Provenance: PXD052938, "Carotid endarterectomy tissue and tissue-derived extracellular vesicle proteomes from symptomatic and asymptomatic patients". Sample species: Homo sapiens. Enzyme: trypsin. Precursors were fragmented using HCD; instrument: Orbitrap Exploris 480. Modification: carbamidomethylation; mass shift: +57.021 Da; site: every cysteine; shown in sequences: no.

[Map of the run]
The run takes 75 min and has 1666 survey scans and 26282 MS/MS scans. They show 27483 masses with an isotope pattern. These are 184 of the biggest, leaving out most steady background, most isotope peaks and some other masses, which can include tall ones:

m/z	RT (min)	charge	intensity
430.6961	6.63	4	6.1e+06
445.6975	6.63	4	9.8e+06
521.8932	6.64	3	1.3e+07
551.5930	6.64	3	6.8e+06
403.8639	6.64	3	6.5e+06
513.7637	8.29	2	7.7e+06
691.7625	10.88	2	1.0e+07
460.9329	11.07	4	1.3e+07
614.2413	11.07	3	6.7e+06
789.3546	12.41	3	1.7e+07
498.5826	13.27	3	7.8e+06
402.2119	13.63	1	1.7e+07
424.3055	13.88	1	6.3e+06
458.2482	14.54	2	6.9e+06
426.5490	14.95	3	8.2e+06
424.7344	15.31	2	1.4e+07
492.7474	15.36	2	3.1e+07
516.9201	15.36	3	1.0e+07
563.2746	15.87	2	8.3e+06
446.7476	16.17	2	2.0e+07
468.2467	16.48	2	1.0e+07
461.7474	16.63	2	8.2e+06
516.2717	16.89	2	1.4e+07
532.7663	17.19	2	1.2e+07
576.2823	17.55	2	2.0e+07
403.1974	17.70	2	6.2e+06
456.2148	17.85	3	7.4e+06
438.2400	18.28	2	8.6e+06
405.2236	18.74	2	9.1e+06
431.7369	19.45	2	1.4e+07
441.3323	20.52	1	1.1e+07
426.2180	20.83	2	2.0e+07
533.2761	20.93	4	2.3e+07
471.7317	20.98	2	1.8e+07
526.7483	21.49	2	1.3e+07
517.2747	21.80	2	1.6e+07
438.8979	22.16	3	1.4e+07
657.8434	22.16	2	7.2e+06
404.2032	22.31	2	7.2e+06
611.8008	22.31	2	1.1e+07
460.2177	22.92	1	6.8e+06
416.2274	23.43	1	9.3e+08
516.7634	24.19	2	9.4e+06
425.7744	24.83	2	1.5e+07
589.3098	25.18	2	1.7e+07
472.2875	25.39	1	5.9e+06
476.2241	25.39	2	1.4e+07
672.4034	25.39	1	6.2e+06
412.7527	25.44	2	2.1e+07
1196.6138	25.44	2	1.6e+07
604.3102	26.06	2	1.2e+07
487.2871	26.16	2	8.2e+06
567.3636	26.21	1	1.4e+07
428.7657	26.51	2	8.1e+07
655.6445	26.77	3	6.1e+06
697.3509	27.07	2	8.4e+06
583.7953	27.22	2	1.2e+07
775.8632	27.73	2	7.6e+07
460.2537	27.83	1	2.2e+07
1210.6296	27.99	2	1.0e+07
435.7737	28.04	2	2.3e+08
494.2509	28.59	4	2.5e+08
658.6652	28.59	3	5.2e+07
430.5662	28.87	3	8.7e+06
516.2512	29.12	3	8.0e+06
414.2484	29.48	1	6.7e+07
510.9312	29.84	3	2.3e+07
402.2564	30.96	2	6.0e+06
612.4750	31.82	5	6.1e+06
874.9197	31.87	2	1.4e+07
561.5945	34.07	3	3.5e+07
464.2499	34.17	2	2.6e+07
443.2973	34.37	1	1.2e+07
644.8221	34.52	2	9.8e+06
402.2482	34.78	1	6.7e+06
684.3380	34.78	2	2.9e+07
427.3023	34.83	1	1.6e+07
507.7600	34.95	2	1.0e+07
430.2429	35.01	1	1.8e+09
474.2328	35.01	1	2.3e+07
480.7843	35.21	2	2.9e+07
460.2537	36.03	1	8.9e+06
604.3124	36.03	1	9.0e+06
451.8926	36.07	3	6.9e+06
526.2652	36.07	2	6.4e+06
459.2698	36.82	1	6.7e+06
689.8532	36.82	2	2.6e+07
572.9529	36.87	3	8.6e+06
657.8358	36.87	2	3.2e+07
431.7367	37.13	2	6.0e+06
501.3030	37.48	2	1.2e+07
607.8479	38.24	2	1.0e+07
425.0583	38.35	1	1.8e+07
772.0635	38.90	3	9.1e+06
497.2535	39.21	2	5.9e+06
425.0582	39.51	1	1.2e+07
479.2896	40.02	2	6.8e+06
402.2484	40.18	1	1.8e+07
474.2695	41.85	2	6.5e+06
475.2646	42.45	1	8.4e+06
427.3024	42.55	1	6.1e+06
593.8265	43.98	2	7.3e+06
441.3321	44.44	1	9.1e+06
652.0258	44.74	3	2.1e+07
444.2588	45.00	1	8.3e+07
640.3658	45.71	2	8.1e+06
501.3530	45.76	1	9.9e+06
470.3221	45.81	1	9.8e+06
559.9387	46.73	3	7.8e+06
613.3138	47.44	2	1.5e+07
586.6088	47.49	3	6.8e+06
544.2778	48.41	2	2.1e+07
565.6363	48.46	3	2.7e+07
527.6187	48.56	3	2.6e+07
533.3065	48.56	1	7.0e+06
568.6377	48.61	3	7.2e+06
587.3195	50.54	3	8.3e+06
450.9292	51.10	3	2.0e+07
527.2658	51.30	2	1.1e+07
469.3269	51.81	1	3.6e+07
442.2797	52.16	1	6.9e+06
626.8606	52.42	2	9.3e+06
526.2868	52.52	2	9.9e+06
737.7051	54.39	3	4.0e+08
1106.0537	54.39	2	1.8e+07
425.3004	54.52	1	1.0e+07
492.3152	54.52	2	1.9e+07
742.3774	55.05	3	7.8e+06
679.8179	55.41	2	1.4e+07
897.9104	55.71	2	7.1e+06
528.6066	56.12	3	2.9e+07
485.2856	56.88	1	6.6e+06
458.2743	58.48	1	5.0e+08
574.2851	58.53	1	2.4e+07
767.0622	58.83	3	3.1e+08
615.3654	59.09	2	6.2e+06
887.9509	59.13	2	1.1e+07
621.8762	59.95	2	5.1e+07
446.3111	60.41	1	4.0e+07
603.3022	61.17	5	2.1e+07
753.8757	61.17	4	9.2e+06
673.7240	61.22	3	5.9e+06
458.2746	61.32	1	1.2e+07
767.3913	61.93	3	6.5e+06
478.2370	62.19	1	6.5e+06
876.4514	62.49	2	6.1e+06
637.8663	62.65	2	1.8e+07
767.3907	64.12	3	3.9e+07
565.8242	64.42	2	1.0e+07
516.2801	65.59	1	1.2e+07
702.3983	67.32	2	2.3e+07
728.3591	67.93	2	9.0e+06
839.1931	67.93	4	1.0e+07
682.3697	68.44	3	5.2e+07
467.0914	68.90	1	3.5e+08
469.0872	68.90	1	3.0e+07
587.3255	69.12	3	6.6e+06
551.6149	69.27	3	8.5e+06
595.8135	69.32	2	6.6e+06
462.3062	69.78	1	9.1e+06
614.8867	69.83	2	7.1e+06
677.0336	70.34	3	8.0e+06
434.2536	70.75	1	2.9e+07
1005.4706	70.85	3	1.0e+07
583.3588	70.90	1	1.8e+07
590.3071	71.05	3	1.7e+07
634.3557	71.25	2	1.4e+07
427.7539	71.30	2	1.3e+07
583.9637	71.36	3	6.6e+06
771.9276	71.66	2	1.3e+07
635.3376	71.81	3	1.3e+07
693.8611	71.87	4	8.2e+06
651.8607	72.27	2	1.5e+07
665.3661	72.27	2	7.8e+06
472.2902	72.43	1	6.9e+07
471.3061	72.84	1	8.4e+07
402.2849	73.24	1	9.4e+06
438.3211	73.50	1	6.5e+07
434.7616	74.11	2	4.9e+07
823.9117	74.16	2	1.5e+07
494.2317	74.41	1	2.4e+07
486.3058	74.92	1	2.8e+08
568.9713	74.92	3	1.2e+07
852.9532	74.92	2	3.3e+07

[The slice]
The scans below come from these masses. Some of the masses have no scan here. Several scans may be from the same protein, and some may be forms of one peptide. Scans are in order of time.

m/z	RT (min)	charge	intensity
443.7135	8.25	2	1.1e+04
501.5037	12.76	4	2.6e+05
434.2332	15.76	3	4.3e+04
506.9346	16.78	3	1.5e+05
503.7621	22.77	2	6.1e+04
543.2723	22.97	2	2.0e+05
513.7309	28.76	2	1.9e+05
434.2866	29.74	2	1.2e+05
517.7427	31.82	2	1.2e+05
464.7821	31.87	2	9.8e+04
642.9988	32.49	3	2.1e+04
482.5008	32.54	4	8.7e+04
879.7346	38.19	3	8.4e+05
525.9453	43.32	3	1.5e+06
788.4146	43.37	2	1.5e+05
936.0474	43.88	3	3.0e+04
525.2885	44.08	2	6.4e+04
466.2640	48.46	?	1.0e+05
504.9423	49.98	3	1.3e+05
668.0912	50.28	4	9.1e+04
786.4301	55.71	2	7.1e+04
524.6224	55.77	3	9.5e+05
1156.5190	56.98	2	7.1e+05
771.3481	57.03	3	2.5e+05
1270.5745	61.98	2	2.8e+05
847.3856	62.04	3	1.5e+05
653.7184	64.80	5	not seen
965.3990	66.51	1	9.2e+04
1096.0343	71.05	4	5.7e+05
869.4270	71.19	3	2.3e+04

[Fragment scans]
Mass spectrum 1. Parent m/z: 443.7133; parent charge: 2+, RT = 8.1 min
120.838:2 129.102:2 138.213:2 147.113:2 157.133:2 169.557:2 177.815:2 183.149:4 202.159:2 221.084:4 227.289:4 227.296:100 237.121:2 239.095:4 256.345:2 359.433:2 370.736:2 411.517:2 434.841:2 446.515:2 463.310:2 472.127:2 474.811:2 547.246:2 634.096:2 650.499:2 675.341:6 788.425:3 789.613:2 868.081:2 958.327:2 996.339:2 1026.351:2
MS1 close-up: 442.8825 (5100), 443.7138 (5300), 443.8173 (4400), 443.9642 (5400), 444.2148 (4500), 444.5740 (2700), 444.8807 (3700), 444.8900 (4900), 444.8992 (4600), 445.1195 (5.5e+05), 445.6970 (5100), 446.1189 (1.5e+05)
Likeliest peptide: no peptide assigned

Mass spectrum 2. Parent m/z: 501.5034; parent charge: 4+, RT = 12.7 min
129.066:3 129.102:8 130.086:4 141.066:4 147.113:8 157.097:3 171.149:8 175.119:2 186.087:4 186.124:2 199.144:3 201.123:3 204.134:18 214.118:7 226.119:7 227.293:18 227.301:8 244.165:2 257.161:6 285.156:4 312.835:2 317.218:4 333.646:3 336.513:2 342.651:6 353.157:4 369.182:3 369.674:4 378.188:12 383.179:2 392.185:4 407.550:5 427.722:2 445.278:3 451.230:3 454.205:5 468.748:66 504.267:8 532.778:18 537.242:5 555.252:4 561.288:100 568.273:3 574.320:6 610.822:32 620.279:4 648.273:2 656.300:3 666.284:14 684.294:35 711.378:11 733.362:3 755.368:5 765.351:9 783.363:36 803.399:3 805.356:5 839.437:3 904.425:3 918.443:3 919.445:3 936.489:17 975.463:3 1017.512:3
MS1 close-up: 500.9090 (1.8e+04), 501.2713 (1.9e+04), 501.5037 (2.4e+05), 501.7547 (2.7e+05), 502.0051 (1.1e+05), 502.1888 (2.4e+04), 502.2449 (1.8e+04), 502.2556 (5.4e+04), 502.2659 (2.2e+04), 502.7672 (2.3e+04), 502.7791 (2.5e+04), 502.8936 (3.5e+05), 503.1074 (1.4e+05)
Likeliest peptide: SQHTTEVVGGAPQHEQIGK
P(correct): 99%
What each peak is: y1+ = 147.11 | y2+ = 204.13 | y3+ = 317.22 | y4+ = 445.28 | y5+ = 574.32 | y6+ = 711.38 | y7+ = 839.44 | y8+ = 936.49 | y8++ = 468.75 | y8+++ = 312.84 | y9++ = 504.27 | y9+++ = 336.51 | y10++ = 532.78 | y11++ = 561.29 | y12++ = 610.82 | y12+++ = 407.55 | b3+ = 353.16 | b4+ = 454.21 | b5+ = 555.25 | b6+ = 684.29 | b6++ = 342.65 | b7+ = 783.36 | b7++ = 392.19 | y1-H2O+ = 129.10 | y1-NH3+ = 130.09 | y2-H2O+ = 186.12 | b5-H2O+ = 537.24 | b6-H2O+ = 666.28 | b6-H2O++ = 333.65 | b7-H2O+ = 765.35 | b7-H2O++ = 383.18 | a6+ = 656.30 | a7+ = 755.37 | int. GA = 129.07 | int. VG = 157.10 | int. VV-CO = 171.15 | int. GGA = 186.09 | int. VV = 199.14 | int. VGG = 214.12 | int. PQ = 226.12 | int. VGGA = 285.16 | int. PQHEQ = 620.28 | int. PQHEQI = 733.36

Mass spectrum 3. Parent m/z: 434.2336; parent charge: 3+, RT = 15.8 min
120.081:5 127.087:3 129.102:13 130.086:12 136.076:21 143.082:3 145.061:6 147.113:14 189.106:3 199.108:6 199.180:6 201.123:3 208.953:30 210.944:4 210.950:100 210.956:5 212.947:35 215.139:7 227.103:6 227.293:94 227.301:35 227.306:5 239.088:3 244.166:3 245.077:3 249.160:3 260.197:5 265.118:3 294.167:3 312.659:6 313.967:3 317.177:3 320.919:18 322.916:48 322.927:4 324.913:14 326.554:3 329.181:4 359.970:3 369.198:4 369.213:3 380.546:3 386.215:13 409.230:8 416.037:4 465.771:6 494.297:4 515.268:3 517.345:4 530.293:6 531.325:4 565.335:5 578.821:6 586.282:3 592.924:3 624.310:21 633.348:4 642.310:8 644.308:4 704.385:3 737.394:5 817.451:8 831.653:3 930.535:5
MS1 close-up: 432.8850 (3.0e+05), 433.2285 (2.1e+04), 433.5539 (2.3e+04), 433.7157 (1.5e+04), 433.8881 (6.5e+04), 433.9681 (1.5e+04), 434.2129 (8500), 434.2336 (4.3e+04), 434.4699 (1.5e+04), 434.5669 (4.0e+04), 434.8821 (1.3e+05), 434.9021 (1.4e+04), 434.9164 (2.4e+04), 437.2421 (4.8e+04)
Likeliest peptide: SGPELGGDATIRK
P(correct): 90%
What each peak is: y1+ = 147.11 | y4+ = 517.35 | y8+ = 817.45 | y8++ = 409.23 | y9+ = 930.54 | y9++ = 465.77 | y10++ = 530.29 | y11++ = 578.82 | y11+++ = 386.22 | b2+ = 145.06 | y1-H2O+ = 129.10 | y1-NH3+ = 130.09

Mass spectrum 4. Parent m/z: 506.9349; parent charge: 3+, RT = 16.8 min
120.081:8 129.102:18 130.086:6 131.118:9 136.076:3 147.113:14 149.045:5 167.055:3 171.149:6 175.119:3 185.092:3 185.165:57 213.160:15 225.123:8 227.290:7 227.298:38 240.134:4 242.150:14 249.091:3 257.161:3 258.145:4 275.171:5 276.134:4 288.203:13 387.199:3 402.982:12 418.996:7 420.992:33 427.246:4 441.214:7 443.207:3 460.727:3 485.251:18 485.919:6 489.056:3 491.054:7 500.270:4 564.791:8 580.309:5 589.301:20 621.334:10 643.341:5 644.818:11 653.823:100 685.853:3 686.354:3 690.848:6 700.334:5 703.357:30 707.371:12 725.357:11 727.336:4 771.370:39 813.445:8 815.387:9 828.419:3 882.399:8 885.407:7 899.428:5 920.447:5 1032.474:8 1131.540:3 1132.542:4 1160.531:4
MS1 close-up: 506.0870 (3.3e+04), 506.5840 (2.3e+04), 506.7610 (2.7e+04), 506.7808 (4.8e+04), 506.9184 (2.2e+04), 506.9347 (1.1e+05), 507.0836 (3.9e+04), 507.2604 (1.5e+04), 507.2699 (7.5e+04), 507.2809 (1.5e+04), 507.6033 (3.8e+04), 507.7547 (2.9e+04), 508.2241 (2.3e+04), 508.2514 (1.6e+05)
Likeliest peptide: LVETRPAGDGTFQK
P(correct): 99%
What each peak is: y1+ = 147.11 | y2+ = 275.17 | y5+ = 580.31 | y9+ = 920.45 | y9++ = 460.73 | y11++ = 589.30 | y12++ = 653.82 | y13++ = 703.36 | b2+ = 213.16 | y1-H2O+ = 129.10 | y1-NH3+ = 130.09 | y2-H2O+ = 257.16 | y2-NH3+ = 258.15 | y12-H2O++ = 644.82 | a2+ = 185.17 | int. FQ = 276.13 | int. ETR = 387.20 | imm F = 120.08

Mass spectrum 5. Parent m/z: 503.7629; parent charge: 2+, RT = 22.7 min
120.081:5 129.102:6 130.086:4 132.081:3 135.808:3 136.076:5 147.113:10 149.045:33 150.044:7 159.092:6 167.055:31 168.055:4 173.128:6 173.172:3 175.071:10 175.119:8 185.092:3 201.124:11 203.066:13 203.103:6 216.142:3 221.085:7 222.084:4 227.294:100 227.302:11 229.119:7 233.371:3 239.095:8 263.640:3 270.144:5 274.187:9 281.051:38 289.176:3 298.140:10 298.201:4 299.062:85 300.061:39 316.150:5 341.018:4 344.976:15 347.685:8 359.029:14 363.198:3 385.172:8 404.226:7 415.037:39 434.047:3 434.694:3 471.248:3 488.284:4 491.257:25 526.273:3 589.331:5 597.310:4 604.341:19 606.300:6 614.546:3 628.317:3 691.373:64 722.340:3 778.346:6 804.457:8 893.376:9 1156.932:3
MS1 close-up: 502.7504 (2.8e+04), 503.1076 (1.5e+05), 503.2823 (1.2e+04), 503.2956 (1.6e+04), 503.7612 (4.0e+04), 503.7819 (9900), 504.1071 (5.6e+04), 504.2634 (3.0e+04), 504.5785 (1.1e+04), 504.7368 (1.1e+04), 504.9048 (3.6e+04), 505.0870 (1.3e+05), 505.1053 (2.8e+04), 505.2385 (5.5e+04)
Likeliest peptide: DSLSLSTQR
P(correct): 99%
What each peak is: y1+ = 175.12 | y3+ = 404.23 | y4+ = 491.26 | y5+ = 604.34 | y6+ = 691.37 | y7+ = 804.46 | b2+ = 203.07 | b3+ = 316.15 | b3-H2O+ = 298.14 | b4-H2O+ = 385.17 | a2+ = 175.07

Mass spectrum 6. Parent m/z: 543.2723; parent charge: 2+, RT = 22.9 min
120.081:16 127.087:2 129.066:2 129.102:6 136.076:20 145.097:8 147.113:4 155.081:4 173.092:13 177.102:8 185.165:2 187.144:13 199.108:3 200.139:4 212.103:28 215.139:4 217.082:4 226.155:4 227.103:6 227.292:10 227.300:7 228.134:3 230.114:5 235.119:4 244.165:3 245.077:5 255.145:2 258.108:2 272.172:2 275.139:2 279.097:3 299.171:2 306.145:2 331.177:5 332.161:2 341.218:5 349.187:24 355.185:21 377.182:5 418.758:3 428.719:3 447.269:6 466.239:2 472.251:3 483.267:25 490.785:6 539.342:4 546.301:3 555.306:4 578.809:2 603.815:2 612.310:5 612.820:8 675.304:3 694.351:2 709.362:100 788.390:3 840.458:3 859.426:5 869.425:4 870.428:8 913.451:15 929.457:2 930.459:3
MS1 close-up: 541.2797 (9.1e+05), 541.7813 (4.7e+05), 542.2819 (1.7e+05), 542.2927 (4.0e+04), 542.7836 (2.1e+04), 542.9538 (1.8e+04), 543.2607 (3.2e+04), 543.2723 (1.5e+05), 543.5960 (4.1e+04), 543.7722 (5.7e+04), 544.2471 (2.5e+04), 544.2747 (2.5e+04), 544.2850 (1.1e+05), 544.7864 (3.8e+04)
Likeliest peptide: ATGFPEPNPR
P(correct): 99%
What each peak is: y2+ = 272.17 | y4+ = 483.27 | y5+ = 612.31 | y6+ = 709.36 | y6++ = 355.19 | y7++ = 428.72 | y8+ = 913.45 | b2+ = 173.09 | b3+ = 230.11 | b4+ = 377.18 | y2-NH3+ = 255.15 | y4-NH3+ = 466.24 | b2-H2O+ = 155.08 | b3-H2O+ = 212.10 | a2+ = 145.10 | a4+ = 349.19 | int. PE-CO = 199.11 | int. PE = 227.10 | int. TGF = 306.15 | imm F = 120.08

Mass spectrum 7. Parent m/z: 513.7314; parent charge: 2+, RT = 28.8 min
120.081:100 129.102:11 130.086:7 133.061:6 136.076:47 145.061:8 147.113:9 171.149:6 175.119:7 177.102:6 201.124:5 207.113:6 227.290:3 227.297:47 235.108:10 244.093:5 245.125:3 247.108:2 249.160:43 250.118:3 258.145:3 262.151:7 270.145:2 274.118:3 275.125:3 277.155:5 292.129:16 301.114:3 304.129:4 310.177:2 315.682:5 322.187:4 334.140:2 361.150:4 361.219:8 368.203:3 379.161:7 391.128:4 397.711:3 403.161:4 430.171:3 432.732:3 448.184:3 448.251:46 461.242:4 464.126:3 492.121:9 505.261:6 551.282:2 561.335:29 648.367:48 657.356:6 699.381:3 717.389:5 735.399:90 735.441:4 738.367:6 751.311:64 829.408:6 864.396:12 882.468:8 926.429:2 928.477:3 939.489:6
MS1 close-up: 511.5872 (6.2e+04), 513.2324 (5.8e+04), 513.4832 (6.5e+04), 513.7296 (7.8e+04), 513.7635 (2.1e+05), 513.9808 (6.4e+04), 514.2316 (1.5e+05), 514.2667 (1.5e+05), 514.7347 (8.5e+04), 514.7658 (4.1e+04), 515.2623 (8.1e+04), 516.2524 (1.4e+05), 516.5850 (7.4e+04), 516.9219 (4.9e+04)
Likeliest peptide: not identified

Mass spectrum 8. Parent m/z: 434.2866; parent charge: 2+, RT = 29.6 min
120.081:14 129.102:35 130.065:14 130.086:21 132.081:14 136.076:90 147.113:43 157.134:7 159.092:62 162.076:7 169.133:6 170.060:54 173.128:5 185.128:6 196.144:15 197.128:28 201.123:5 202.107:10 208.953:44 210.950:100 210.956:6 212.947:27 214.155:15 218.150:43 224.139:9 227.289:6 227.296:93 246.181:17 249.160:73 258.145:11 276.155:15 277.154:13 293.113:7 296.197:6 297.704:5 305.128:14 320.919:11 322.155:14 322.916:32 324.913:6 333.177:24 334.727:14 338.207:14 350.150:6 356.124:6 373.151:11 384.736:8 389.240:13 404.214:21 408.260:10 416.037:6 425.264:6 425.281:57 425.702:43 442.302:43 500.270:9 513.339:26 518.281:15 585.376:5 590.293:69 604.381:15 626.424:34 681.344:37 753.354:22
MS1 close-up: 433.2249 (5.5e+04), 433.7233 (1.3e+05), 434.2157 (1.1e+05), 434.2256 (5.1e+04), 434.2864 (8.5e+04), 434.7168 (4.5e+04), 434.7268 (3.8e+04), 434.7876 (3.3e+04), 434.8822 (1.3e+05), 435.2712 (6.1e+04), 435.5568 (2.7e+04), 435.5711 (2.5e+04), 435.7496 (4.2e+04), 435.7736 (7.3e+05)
Likeliest peptide: QILAPVVK
P(correct): 85%
Next best: QLLAPVVK, probability 15%
What each peak is under the best match: y1+ = 147.11 | y2+ = 246.18 | y4+ = 442.30 | y5+ = 513.34 | y6+ = 626.42 | y1-H2O+ = 129.10 | y1-NH3+ = 130.09 | b2-H2O+ = 224.14 | b3-NH3+ = 338.21 | b4-H2O+ = 408.26 | b6-H2O+ = 604.38 | a2+ = 214.16 | parent-H2O++ = 425.28 | int. PVV = 296.20

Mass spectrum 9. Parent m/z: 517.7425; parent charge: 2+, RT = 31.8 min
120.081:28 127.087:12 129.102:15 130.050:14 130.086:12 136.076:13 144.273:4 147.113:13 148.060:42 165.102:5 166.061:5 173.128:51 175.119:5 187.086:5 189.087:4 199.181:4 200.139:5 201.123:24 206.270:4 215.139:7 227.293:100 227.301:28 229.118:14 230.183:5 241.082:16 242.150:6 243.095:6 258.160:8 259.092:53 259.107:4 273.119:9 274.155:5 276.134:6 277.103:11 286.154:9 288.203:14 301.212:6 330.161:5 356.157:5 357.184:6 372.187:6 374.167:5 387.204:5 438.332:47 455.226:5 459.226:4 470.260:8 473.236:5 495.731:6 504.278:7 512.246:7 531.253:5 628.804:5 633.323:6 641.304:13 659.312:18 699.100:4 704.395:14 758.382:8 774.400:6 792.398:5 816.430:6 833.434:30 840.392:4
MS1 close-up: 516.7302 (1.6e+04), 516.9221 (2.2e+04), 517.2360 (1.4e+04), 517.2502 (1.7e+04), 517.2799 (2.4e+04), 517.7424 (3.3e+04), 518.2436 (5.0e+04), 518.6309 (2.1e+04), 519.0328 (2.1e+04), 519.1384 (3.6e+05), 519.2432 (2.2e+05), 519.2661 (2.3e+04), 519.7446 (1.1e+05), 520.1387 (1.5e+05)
Likeliest peptide: VWTSGQVEE
P(correct): 99%
What each peak is: y1+ = 148.06 | y2+ = 277.10 | b2+ = 286.15 | b3+ = 387.20 | b5+ = 531.25 | b6+ = 659.31 | b7+ = 758.38 | y1-H2O+ = 130.05 | y2-H2O+ = 259.09 | b6-H2O+ = 641.30 | a2+ = 258.16 | int. SGQ = 273.12 | int. SGQV = 372.19 | int. TSGQ = 374.17

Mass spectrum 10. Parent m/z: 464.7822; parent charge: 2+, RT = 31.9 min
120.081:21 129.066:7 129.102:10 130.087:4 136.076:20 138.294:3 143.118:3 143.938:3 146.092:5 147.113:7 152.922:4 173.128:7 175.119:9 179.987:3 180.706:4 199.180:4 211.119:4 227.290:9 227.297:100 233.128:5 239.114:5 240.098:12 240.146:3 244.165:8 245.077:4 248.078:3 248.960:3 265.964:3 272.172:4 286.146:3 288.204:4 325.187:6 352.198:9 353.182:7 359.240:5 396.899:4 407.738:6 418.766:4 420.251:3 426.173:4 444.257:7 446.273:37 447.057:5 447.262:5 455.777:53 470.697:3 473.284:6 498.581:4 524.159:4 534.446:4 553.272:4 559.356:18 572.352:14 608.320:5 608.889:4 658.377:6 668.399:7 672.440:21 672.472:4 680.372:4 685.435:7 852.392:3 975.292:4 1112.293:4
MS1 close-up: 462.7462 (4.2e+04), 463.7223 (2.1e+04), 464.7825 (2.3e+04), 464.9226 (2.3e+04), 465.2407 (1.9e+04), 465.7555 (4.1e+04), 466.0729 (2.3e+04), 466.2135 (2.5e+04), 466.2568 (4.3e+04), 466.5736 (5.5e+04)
Likeliest peptide: QQLLSAIR
P(correct): 99%
What each peak is: y1+ = 175.12 | y2+ = 288.20 | y3+ = 359.24 | y4+ = 446.27 | y5+ = 559.36 | y6+ = 672.44 | b2-H2O+ = 239.11 | b2-NH3+ = 240.10 | b3-H2O+ = 352.20 | b3-NH3+ = 353.18 | parent-H2O++ = 455.78

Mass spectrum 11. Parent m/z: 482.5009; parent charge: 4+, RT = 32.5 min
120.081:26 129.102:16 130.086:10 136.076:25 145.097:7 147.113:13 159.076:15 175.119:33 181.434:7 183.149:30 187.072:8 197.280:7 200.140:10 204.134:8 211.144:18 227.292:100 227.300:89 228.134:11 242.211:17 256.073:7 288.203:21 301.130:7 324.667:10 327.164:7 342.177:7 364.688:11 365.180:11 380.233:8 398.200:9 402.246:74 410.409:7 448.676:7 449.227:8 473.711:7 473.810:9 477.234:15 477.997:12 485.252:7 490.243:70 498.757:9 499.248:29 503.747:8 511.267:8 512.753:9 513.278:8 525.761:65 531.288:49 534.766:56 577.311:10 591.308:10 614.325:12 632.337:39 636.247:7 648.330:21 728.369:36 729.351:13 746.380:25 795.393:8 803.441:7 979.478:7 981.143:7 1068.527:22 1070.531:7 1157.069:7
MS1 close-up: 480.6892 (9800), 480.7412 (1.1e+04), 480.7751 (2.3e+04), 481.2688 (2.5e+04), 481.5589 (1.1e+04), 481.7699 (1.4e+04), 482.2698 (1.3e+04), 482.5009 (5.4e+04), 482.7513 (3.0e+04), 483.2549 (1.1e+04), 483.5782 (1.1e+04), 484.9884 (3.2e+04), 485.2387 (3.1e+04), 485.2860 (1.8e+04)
Likeliest peptide: PLYHHFTTAINTENIR
P(correct): 99%
What each peak is: y1+ = 175.12 | y2+ = 288.20 | y3+ = 402.25 | y4+ = 531.29 | y5+ = 632.34 | y6+ = 746.38 | b2+ = 211.14 | b4+ = 511.27 | b5+ = 648.33 | b5++ = 324.67 | b6+ = 795.39 | b6++ = 398.20 | b8++ = 499.25 | b9+ = 1068.53 | b9++ = 534.77 | b10++ = 591.31 | y4-H2O+ = 513.28 | y5-H2O+ = 614.33 | y6-H2O+ = 728.37 | y6-NH3+ = 729.35 | y6-H2O++ = 364.69 | y6-NH3++ = 365.18 | b8-H2O+ = 979.48 | b8-H2O++ = 490.24 | b9-H2O++ = 525.76 | a2+ = 183.15 | parent-H2O++++ = 478.00 | int. IN-CO = 200.14 | int. IN = 228.13 | int. YH = 301.13 | imm F = 120.08 | imm Y = 136.08

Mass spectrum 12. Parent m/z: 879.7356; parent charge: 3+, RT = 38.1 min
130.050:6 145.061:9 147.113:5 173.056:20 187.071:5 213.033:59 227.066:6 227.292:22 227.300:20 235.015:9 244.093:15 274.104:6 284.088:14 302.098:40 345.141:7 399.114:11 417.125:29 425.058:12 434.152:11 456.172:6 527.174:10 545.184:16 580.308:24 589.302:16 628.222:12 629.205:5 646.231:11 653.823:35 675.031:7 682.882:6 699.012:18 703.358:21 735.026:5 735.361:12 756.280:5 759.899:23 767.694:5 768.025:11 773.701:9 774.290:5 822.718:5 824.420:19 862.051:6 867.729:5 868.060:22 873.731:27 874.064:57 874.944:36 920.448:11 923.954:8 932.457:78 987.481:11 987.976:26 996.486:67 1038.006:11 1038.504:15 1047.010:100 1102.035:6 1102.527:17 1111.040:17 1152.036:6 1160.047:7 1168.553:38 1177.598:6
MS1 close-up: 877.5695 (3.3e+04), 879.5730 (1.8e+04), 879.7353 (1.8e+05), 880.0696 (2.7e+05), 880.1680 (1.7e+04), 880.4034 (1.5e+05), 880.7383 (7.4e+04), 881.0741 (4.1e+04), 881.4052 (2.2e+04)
Against scan 4, the neutral mass is about 1118.40 Da heavier. The peaks in common include that scan's y1+, y5+, y9+, y11++, y12++ and y13++.
Likeliest peptide: DGEDQTQDTELVETRPAGDGTFQK
P(correct): 99%
What each peak is: y1+ = 147.11 | y5+ = 580.31 | y9+ = 920.45 | y11+ = 1177.60 | y11++ = 589.30 | y12++ = 653.82 | y13++ = 703.36 | y14++ = 759.90 | y15++ = 824.42 | y16++ = 874.94 | y17++ = 932.46 | y18++ = 996.49 | y19++ = 1047.01 | y20++ = 1111.04 | y21++ = 1168.55 | b2+ = 173.06 | b3+ = 302.10 | b4+ = 417.13 | b5+ = 545.18 | b6+ = 646.23 | b7+ = 774.29 | y18-H2O++ = 987.48 | y18-NH3++ = 987.98 | y19-H2O++ = 1038.01 | y19-NH3++ = 1038.50 | y20-H2O++ = 1102.04 | y20-NH3++ = 1102.53 | y21-NH3++ = 1160.05 | b3-H2O+ = 284.09 | b4-H2O+ = 399.11 | b5-H2O+ = 527.17 | b6-H2O+ = 628.22 | b6-NH3+ = 629.21 | b7-H2O+ = 756.28 | a2+ = 145.06 | a3+ = 274.10 | parent-H2O+++ = 873.73 | parent-NH3+++ = 874.06 | int. GE = 187.07 | int. DQ = 244.09 | int. DQT = 345.14

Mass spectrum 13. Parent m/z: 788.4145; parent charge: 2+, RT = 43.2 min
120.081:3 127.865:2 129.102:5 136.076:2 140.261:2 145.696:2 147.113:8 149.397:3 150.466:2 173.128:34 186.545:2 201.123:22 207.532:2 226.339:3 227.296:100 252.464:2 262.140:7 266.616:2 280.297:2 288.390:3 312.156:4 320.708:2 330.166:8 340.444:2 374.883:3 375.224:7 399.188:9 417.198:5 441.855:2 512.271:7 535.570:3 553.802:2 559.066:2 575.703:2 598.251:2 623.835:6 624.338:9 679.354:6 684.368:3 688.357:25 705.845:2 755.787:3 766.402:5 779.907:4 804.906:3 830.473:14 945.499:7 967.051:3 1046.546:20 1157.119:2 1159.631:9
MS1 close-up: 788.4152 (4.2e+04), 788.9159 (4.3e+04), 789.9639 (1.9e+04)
Likeliest peptide: TVESITDIRADIDK
P(correct): 99%
What each peak is: y1+ = 147.11 | y2+ = 262.14 | y3+ = 375.22 | y7+ = 830.47 | y8+ = 945.50 | y9+ = 1046.55 | y10+ = 1159.63 | y11++ = 623.84 | y12++ = 688.36 | b2+ = 201.12 | b3+ = 330.17 | b4+ = 417.20 | y1-H2O+ = 129.10 | y12-H2O++ = 679.35 | b3-H2O+ = 312.16 | b4-H2O+ = 399.19 | b5-H2O+ = 512.27 | a2+ = 173.13 | parent-NH3++ = 779.91 | y11++ isotope = 624.34

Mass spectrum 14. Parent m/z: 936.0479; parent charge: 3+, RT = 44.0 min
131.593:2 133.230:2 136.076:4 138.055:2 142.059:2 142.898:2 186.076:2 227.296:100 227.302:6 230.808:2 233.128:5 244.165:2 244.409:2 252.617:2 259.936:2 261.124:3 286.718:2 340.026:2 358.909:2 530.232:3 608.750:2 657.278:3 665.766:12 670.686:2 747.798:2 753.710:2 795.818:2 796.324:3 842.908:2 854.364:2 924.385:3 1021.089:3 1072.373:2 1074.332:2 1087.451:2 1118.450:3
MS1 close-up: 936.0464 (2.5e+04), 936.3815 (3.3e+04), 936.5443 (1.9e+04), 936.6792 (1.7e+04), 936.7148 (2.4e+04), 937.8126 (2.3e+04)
Likeliest peptide: YNM(+15.99)RVEDYEPYPDDGM(+15.99)GYGDYPK
P(correct): 90%
What each peak is: y2+ = 244.17 | y10+ = 1118.45 | y12++ = 665.77 | y14++ = 795.82 | b7+ = 924.39 | b8+ = 1087.45 | b9++ = 608.75 | b10++ = 657.28 | imm Y = 136.08 | y14++ isotope = 796.32

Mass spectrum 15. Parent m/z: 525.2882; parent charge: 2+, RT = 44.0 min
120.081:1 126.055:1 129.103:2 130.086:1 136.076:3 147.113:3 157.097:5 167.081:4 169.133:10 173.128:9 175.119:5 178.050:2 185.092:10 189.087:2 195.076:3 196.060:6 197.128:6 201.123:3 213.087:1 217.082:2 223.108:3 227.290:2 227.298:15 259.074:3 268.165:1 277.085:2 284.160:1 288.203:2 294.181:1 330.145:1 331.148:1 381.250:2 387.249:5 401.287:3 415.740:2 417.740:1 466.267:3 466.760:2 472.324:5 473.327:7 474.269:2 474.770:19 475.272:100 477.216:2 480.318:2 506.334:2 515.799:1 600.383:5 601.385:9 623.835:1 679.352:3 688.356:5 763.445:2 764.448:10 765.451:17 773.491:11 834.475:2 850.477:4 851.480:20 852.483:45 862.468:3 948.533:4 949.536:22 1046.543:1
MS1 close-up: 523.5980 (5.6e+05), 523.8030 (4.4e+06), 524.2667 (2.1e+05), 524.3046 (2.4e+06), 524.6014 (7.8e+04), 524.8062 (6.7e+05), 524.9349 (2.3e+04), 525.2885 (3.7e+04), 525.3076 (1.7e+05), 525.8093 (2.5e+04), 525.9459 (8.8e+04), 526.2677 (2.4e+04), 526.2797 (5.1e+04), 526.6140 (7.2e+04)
Likeliest peptide: EM(+15.99)PAVLVFK
P(correct): 90%
What each peak is: y1+ = 147.11 | y2+ = 294.18 | y4+ = 506.33 | y7+ = 773.49 | y7++ = 387.25 | b2+ = 277.09 | y1-H2O+ = 129.10 | y1-NH3+ = 130.09 | b2-CH4SO+ = 213.09 | b2-H2O+ = 259.07 | imm F = 120.08
Probable second peptide in the scan: VPSYQALLR (2+, m/z 523.80): y1+ = 175.12 | b2+ = 197.13 | b3+ = 284.16 | y2+ = 288.20 | y3+ = 401.29 | y4+ = 472.32 | y5+ = 600.38 | y6+ = 763.45 | y7+ = 850.48

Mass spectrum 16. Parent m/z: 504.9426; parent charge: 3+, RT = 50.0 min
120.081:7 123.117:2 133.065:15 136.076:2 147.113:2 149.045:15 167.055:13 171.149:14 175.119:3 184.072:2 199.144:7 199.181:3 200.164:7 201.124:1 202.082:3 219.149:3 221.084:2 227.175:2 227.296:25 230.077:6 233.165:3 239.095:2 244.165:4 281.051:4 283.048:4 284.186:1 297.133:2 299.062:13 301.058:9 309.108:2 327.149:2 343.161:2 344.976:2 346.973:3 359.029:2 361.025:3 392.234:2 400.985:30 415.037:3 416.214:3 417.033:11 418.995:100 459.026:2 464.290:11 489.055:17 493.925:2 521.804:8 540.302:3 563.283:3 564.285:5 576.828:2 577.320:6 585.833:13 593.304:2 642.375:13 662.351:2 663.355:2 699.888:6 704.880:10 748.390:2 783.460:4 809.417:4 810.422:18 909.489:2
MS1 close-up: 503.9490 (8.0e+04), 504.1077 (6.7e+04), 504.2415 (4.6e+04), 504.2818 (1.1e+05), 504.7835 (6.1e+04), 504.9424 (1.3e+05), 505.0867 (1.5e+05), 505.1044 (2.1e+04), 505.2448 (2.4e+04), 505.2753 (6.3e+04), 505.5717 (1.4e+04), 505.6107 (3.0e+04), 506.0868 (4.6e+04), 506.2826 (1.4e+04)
Likeliest peptide: NDLQDLREQILR
P(correct): 99%
What each peak is: y1+ = 175.12 | y7++ = 464.29 | y8++ = 521.80 | y9++ = 585.83 | y10++ = 642.38 | y11++ = 699.89 | b2+ = 230.08 | b3+ = 343.16 | y9-H2O++ = 576.83 | y9-NH3++ = 577.32 | a2+ = 202.08

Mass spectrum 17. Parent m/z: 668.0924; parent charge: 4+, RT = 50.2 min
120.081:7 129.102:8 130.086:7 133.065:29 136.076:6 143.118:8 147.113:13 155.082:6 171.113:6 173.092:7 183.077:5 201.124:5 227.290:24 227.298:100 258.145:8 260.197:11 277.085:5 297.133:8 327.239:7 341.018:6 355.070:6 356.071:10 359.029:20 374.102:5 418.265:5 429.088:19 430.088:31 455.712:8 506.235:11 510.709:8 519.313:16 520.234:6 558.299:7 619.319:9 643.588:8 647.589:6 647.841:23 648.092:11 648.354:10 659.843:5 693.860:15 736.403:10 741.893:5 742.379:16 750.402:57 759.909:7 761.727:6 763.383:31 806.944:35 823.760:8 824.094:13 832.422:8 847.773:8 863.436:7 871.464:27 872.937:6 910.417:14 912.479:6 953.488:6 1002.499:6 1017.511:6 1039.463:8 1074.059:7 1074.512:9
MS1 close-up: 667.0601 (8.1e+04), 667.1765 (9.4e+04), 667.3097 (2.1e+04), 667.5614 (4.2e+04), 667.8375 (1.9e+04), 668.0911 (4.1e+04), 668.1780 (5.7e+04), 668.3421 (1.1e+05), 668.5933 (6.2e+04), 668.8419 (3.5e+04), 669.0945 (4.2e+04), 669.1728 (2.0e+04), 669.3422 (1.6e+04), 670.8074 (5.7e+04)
Likeliest peptide: EASVHIQLEGRPSILEM(+15.99)DETSALK
P(correct): 90%
What each peak is: y1+ = 147.11 | y2+ = 260.20 | y4+ = 418.27 | y5+ = 519.31 | y6+ = 648.35 | y7+ = 763.38 | y8+ = 910.42 | y8++ = 455.71 | y9+ = 1039.46 | y9++ = 520.23 | y20+++ = 761.73 | y22+++ = 823.76 | y1-H2O+ = 129.10 | y1-NH3+ = 130.09 | y4-NH3++ = 201.12 | b2-H2O+ = 183.08 | b5-H2O+ = 506.24 | b6-H2O+ = 619.32 | b13-H2O++ = 693.86 | b14-H2O++ = 750.40 | b15-H2O++ = 806.94 | b16-H2O++ = 871.46 | b18-H2O++ = 1002.50 | a2+ = 173.09 | int. ASV = 258.15 | y22+++ isotope = 824.09

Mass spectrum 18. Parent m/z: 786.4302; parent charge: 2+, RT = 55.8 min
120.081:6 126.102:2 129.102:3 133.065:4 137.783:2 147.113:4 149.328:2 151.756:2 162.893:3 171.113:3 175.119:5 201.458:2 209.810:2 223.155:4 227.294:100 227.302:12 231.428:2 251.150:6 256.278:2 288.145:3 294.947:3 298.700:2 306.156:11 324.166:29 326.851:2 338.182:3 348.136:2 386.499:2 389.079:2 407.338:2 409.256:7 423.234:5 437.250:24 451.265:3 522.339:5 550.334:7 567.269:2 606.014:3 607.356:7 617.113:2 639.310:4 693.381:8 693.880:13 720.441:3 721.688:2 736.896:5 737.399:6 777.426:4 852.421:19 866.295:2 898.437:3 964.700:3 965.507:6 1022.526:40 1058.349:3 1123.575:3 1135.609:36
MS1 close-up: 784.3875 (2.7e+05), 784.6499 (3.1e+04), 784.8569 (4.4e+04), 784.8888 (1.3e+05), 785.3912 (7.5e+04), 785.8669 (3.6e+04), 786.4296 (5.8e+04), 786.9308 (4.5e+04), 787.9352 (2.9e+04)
Likeliest peptide: VSHLLGINVTDFTR
P(correct): 99%
What each peak is: y1+ = 175.12 | y3+ = 423.23 | y5+ = 639.31 | y7+ = 852.42 | y8+ = 965.51 | y9+ = 1022.53 | y10+ = 1135.61 | y12++ = 693.38 | y13++ = 736.90 | b3+ = 324.17 | b4+ = 437.25 | b5+ = 550.33 | b6+ = 607.36 | b7+ = 720.44 | b3-H2O+ = 306.16 | a4+ = 409.26 | a5+ = 522.34 | parent-H2O++ = 777.43 | int. LG = 171.11 | int. HL-CO = 223.16 | int. HL = 251.15 | int. SHL = 338.18 | int. SHLL = 451.27 | imm F = 120.08 | y12++ isotope = 693.88 | y13++ isotope = 737.40

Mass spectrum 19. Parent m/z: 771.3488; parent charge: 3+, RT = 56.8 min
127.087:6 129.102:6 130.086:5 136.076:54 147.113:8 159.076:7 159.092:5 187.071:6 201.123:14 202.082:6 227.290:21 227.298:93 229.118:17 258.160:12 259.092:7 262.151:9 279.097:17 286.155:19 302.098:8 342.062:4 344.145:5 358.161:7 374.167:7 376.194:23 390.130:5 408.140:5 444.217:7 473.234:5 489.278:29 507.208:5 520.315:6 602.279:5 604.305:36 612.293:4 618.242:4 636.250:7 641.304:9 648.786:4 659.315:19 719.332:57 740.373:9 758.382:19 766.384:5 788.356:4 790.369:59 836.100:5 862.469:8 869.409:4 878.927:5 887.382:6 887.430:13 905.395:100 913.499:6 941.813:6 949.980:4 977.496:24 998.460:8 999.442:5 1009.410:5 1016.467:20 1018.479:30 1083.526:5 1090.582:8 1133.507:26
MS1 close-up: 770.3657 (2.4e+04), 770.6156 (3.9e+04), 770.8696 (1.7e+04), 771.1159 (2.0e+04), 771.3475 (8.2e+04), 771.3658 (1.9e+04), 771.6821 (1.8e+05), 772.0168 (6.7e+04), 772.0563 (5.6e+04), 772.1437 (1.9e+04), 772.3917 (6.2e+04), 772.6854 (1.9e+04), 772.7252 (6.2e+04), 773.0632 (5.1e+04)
Relative to scan 9, the neutral mass is about 1277.55 Da heavier. The peaks in common include scan 9's b2+, b6+ and b7+.
Likeliest peptide: VWTSGQVEEYDLDADDINSR
P(correct): 99%
What each peak is: y2+ = 262.15 | y3+ = 376.19 | y4+ = 489.28 | y5+ = 604.31 | y6+ = 719.33 | y7+ = 790.37 | y8+ = 905.40 | y9+ = 1018.48 | y10+ = 1133.51 | y11++ = 648.79 | b2+ = 286.16 | b6+ = 659.32 | b7+ = 758.38 | b8+ = 887.43 | b9+ = 1016.47 | y8-H2O+ = 887.38 | b6-H2O+ = 641.30 | b7-H2O+ = 740.37 | b8-H2O+ = 869.41 | b9-H2O+ = 998.46 | b9-NH3+ = 999.44 | a2+ = 258.16 | int. DA-CO = 159.08 | int. DA = 187.07 | int. VE-CO = 201.12 | int. NS = 202.08 | int. VE = 229.12 | int. EE = 259.09 | int. YD = 279.10 | int. DAD = 302.10 | int. DLD = 344.15 | int. VEE = 358.16 | int. TSGQ = 374.17 | int. EYD-H2O = 390.13 | int. EYD = 408.14 | int. YDLD = 507.21 | imm Y = 136.08 | imm W = 159.09

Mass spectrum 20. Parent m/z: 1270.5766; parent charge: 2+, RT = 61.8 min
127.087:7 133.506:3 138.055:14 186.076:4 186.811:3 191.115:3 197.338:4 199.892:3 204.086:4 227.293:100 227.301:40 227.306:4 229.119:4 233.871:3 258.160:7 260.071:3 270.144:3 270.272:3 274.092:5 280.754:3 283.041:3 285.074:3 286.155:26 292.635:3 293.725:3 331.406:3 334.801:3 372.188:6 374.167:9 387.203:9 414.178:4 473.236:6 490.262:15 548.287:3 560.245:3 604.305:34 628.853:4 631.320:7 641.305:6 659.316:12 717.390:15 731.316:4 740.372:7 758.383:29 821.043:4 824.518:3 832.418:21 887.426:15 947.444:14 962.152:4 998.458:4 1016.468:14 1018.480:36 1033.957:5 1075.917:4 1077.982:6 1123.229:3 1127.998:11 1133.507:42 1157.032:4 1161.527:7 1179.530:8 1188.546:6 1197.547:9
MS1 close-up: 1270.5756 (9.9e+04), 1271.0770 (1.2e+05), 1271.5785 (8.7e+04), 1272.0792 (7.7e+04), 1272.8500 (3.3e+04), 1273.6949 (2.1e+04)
Compared with scan 19, this peptide measures about 228.11 Da heavier. The peaks in common include scan 19's b2+, b6+, b7+, b8+ and b9+. Moved by the same mass: that scan's y2+ to 490.26 (y4+ here), y3+ to 604.31 (y5+ here), y4+ to 717.39 (y6+ here), y5+ to 832.42 (y7+ here), y6+ to 947.44 (y8+ here).
Likeliest peptide: VWTSGQVEEYDLDADDINSRVE
P(correct): 99%
What each peak is: y4+ = 490.26 | y5+ = 604.31 | y6+ = 717.39 | y7+ = 832.42 | y8+ = 947.44 | y9+ = 1018.48 | y10+ = 1133.51 | y18++ = 1033.96 | y20++ = 1128.00 | b2+ = 286.16 | b3+ = 387.20 | b6+ = 659.32 | b7+ = 758.38 | b8+ = 887.43 | b9+ = 1016.47 | b10+ = 1179.53 | y2-H2O+ = 229.12 | y4-NH3+ = 473.24 | b6-H2O+ = 641.31 | b7-H2O+ = 740.37 | b9-H2O+ = 998.46 | b10-H2O+ = 1161.53 | b21-NH3++ = 1188.55 | a2+ = 258.16 | a6+ = 631.32 | int. SGQV = 372.19 | int. TSGQ = 374.17

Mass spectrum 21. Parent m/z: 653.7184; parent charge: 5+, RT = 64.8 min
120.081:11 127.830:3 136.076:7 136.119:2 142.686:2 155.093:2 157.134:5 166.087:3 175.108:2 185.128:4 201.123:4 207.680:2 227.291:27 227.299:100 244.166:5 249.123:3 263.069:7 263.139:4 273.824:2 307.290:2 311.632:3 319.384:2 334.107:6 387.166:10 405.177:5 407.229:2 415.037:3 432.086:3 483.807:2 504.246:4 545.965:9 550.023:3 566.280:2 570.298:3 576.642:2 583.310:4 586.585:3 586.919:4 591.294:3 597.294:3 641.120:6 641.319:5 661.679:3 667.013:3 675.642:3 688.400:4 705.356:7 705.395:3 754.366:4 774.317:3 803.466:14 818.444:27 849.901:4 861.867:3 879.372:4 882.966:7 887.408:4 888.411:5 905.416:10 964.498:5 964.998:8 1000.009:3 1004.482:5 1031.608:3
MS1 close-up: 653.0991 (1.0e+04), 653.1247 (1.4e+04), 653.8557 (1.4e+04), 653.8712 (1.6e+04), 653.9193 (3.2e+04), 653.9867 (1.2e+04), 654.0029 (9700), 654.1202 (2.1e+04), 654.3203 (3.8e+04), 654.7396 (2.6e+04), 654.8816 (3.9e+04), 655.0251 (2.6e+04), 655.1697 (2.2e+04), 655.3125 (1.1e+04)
Likeliest peptide: FFDHSGTLVM(+15.99)DAYEPEISRLHDSLAIER
P(correct): 90%
What each peak is: y6+ = 688.40 | y12++ = 705.40 | y14++ = 818.44 | y14+++ = 545.97 | y15++ = 882.97 | y16++ = 964.50 | y17++ = 1000.01 | y17+++ = 667.01 | y18+++ = 705.36 | y19+++ = 754.37 | b8+ = 905.42 | b9+ = 1004.48 | b7-H2O+ = 774.32 | b8-H2O+ = 887.41 | int. M(+15.99)DA = 334.11 | imm F = 120.08 | imm Y = 136.08 | y16++ isotope = 965.00

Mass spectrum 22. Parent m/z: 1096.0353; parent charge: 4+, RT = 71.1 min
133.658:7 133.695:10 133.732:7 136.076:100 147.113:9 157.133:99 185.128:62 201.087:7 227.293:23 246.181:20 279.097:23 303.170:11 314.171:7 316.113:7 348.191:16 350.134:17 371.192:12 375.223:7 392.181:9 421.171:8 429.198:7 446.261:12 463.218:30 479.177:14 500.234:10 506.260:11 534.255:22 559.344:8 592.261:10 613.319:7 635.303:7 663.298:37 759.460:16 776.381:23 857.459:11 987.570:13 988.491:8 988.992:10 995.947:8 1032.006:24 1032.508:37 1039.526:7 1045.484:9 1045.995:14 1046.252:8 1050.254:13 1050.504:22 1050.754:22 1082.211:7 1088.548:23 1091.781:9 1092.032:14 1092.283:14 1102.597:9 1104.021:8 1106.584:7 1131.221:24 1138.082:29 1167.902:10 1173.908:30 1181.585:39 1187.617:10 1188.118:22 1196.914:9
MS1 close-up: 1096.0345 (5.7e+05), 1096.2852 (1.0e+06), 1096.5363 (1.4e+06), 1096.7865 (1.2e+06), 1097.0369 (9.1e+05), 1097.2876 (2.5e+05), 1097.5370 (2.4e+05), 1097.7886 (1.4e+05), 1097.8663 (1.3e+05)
Likeliest peptide: ALYDAELSQM(+15.99)QTHISDTSVVLSM(+15.99)DNNRNLDLDSIIAEVK
P(correct): 99%
What each peak is: y1+ = 147.11 | y2+ = 246.18 | y3+ = 375.22 | y4+ = 446.26 | y5+ = 559.34 | y7+ = 759.46 | y9+ = 987.57 | y10+ = 1102.60 | y15++ = 857.46 | y17++ = 988.49 | y18++ = 1032.01 | y19++ = 1088.55 | y20++ = 1138.08 | y21++ = 1187.62 | b2+ = 185.13 | b3+ = 348.19 | b4+ = 463.22 | b5+ = 534.26 | b6+ = 663.30 | b7+ = 776.38 | a2+ = 157.13 | a5+ = 506.26 | a6+ = 635.30 | parent-NH3++++ = 1091.78 | int. AE = 201.09 | int. YD = 279.10 | int. AEL = 314.17 | int. DAE = 316.11 | int. YDA = 350.13 | int. LYD = 392.18 | int. DAEL = 429.20 | int. YDAE = 479.18 | imm Y = 136.08 | y17++ isotope = 988.99 | y18++ isotope = 1032.51 | parent-NH3++++ isotope = 1092.03 | parent-NH3++++ 2nd isotope = 1092.28 | y21++ isotope = 1188.12

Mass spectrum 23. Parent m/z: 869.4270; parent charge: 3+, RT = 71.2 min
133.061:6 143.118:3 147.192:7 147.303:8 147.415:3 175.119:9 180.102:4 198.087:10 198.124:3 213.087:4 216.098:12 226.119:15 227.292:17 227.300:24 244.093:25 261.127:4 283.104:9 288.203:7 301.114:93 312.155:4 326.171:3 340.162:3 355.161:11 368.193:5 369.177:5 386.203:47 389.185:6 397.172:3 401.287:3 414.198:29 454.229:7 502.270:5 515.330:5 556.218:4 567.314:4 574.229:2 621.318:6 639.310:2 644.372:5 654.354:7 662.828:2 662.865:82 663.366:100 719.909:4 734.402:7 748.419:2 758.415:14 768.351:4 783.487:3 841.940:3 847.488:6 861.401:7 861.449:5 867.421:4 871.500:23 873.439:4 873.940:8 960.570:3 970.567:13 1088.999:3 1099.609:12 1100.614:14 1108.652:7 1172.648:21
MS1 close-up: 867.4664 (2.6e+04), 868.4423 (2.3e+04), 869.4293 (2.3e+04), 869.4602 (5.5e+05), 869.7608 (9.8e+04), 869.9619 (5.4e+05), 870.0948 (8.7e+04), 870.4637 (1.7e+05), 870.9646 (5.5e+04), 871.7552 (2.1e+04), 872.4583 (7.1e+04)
Likeliest peptide: no confident match

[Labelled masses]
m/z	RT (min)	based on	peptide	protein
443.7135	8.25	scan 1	unlabelled	-
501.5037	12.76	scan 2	SQHTTEVVGGAPQHEQIGK	ITGA4
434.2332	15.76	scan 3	SGPELGGDATIRK	ANKH
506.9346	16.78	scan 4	LVETRPAGDGTFQK	HLA-A (or a close relative)
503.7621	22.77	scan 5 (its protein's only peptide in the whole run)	DSLSLSTQR	SLAMF6 (rests on one peptide)
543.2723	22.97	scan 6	ATGFPEPNPR	ITGA4
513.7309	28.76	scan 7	unlabelled	-
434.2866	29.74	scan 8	QILAPVVK	IQGAP1 (or a close relative)
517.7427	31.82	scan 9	VWTSGQVEE	AQP1
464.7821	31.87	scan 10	QQLLSAIR	FBLN7
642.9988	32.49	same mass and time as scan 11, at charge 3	PLYHHFTTAINTENIR	GNA13
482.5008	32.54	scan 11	PLYHHFTTAINTENIR	GNA13
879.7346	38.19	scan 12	DGEDQTQDTELVETRPAGDGTFQK	HLA-A (or a close relative)
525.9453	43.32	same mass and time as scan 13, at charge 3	TVESITDIRADIDK	LAMP1
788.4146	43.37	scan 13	TVESITDIRADIDK	LAMP1
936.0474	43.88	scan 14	YNM(+15.99)RVEDYEPYPDDGM(+15.99)GYGDYPK	NDUFB8
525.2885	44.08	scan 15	EM(+15.99)PAVLVFK	TMX3
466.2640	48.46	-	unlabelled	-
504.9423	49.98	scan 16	NDLQDLREQILR	RAP1A (or a close relative)
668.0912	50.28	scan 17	EASVHIQLEGRPSILEM(+15.99)DETSALK	ITGA4
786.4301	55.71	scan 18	VSHLLGINVTDFTR	MYH9
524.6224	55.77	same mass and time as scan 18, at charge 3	VSHLLGINVTDFTR	MYH9
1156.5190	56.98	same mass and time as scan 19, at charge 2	VWTSGQVEEYDLDADDINSR	AQP1
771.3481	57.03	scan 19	VWTSGQVEEYDLDADDINSR	AQP1
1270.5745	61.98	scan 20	VWTSGQVEEYDLDADDINSRVE	AQP1
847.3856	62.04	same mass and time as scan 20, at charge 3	VWTSGQVEEYDLDADDINSRVE	AQP1
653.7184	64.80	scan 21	FFDHSGTLVM(+15.99)DAYEPEISRLHDSLAIER	SPCS2
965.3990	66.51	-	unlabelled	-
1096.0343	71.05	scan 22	ALYDAELSQM(+15.99)QTHISDTSVVLSM(+15.99)DNNRNLDLDSIIAEVK	KRT6A (or a close relative)
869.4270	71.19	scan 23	unlabelled	-

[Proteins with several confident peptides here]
- Scans 2, 6 and 17: 3 peptides of Integrin alpha-4 (ITGA4, P13612). These scans cover residues 262-280, 912-935 and 940-949 of its 1032 residues.
- Scans 4 and 12: 2 peptides of HLA class I histocompatibility antigen, A alpha chain (HLA-A, P04439). These scans cover residues 244-267 of its 365 residues. Each could also come from a close relative.
- Scans 9, 19 and 20: 3 peptides of Aquaporin-1 (AQP1, P29972). These scans cover residues 244-265 of its 269 residues.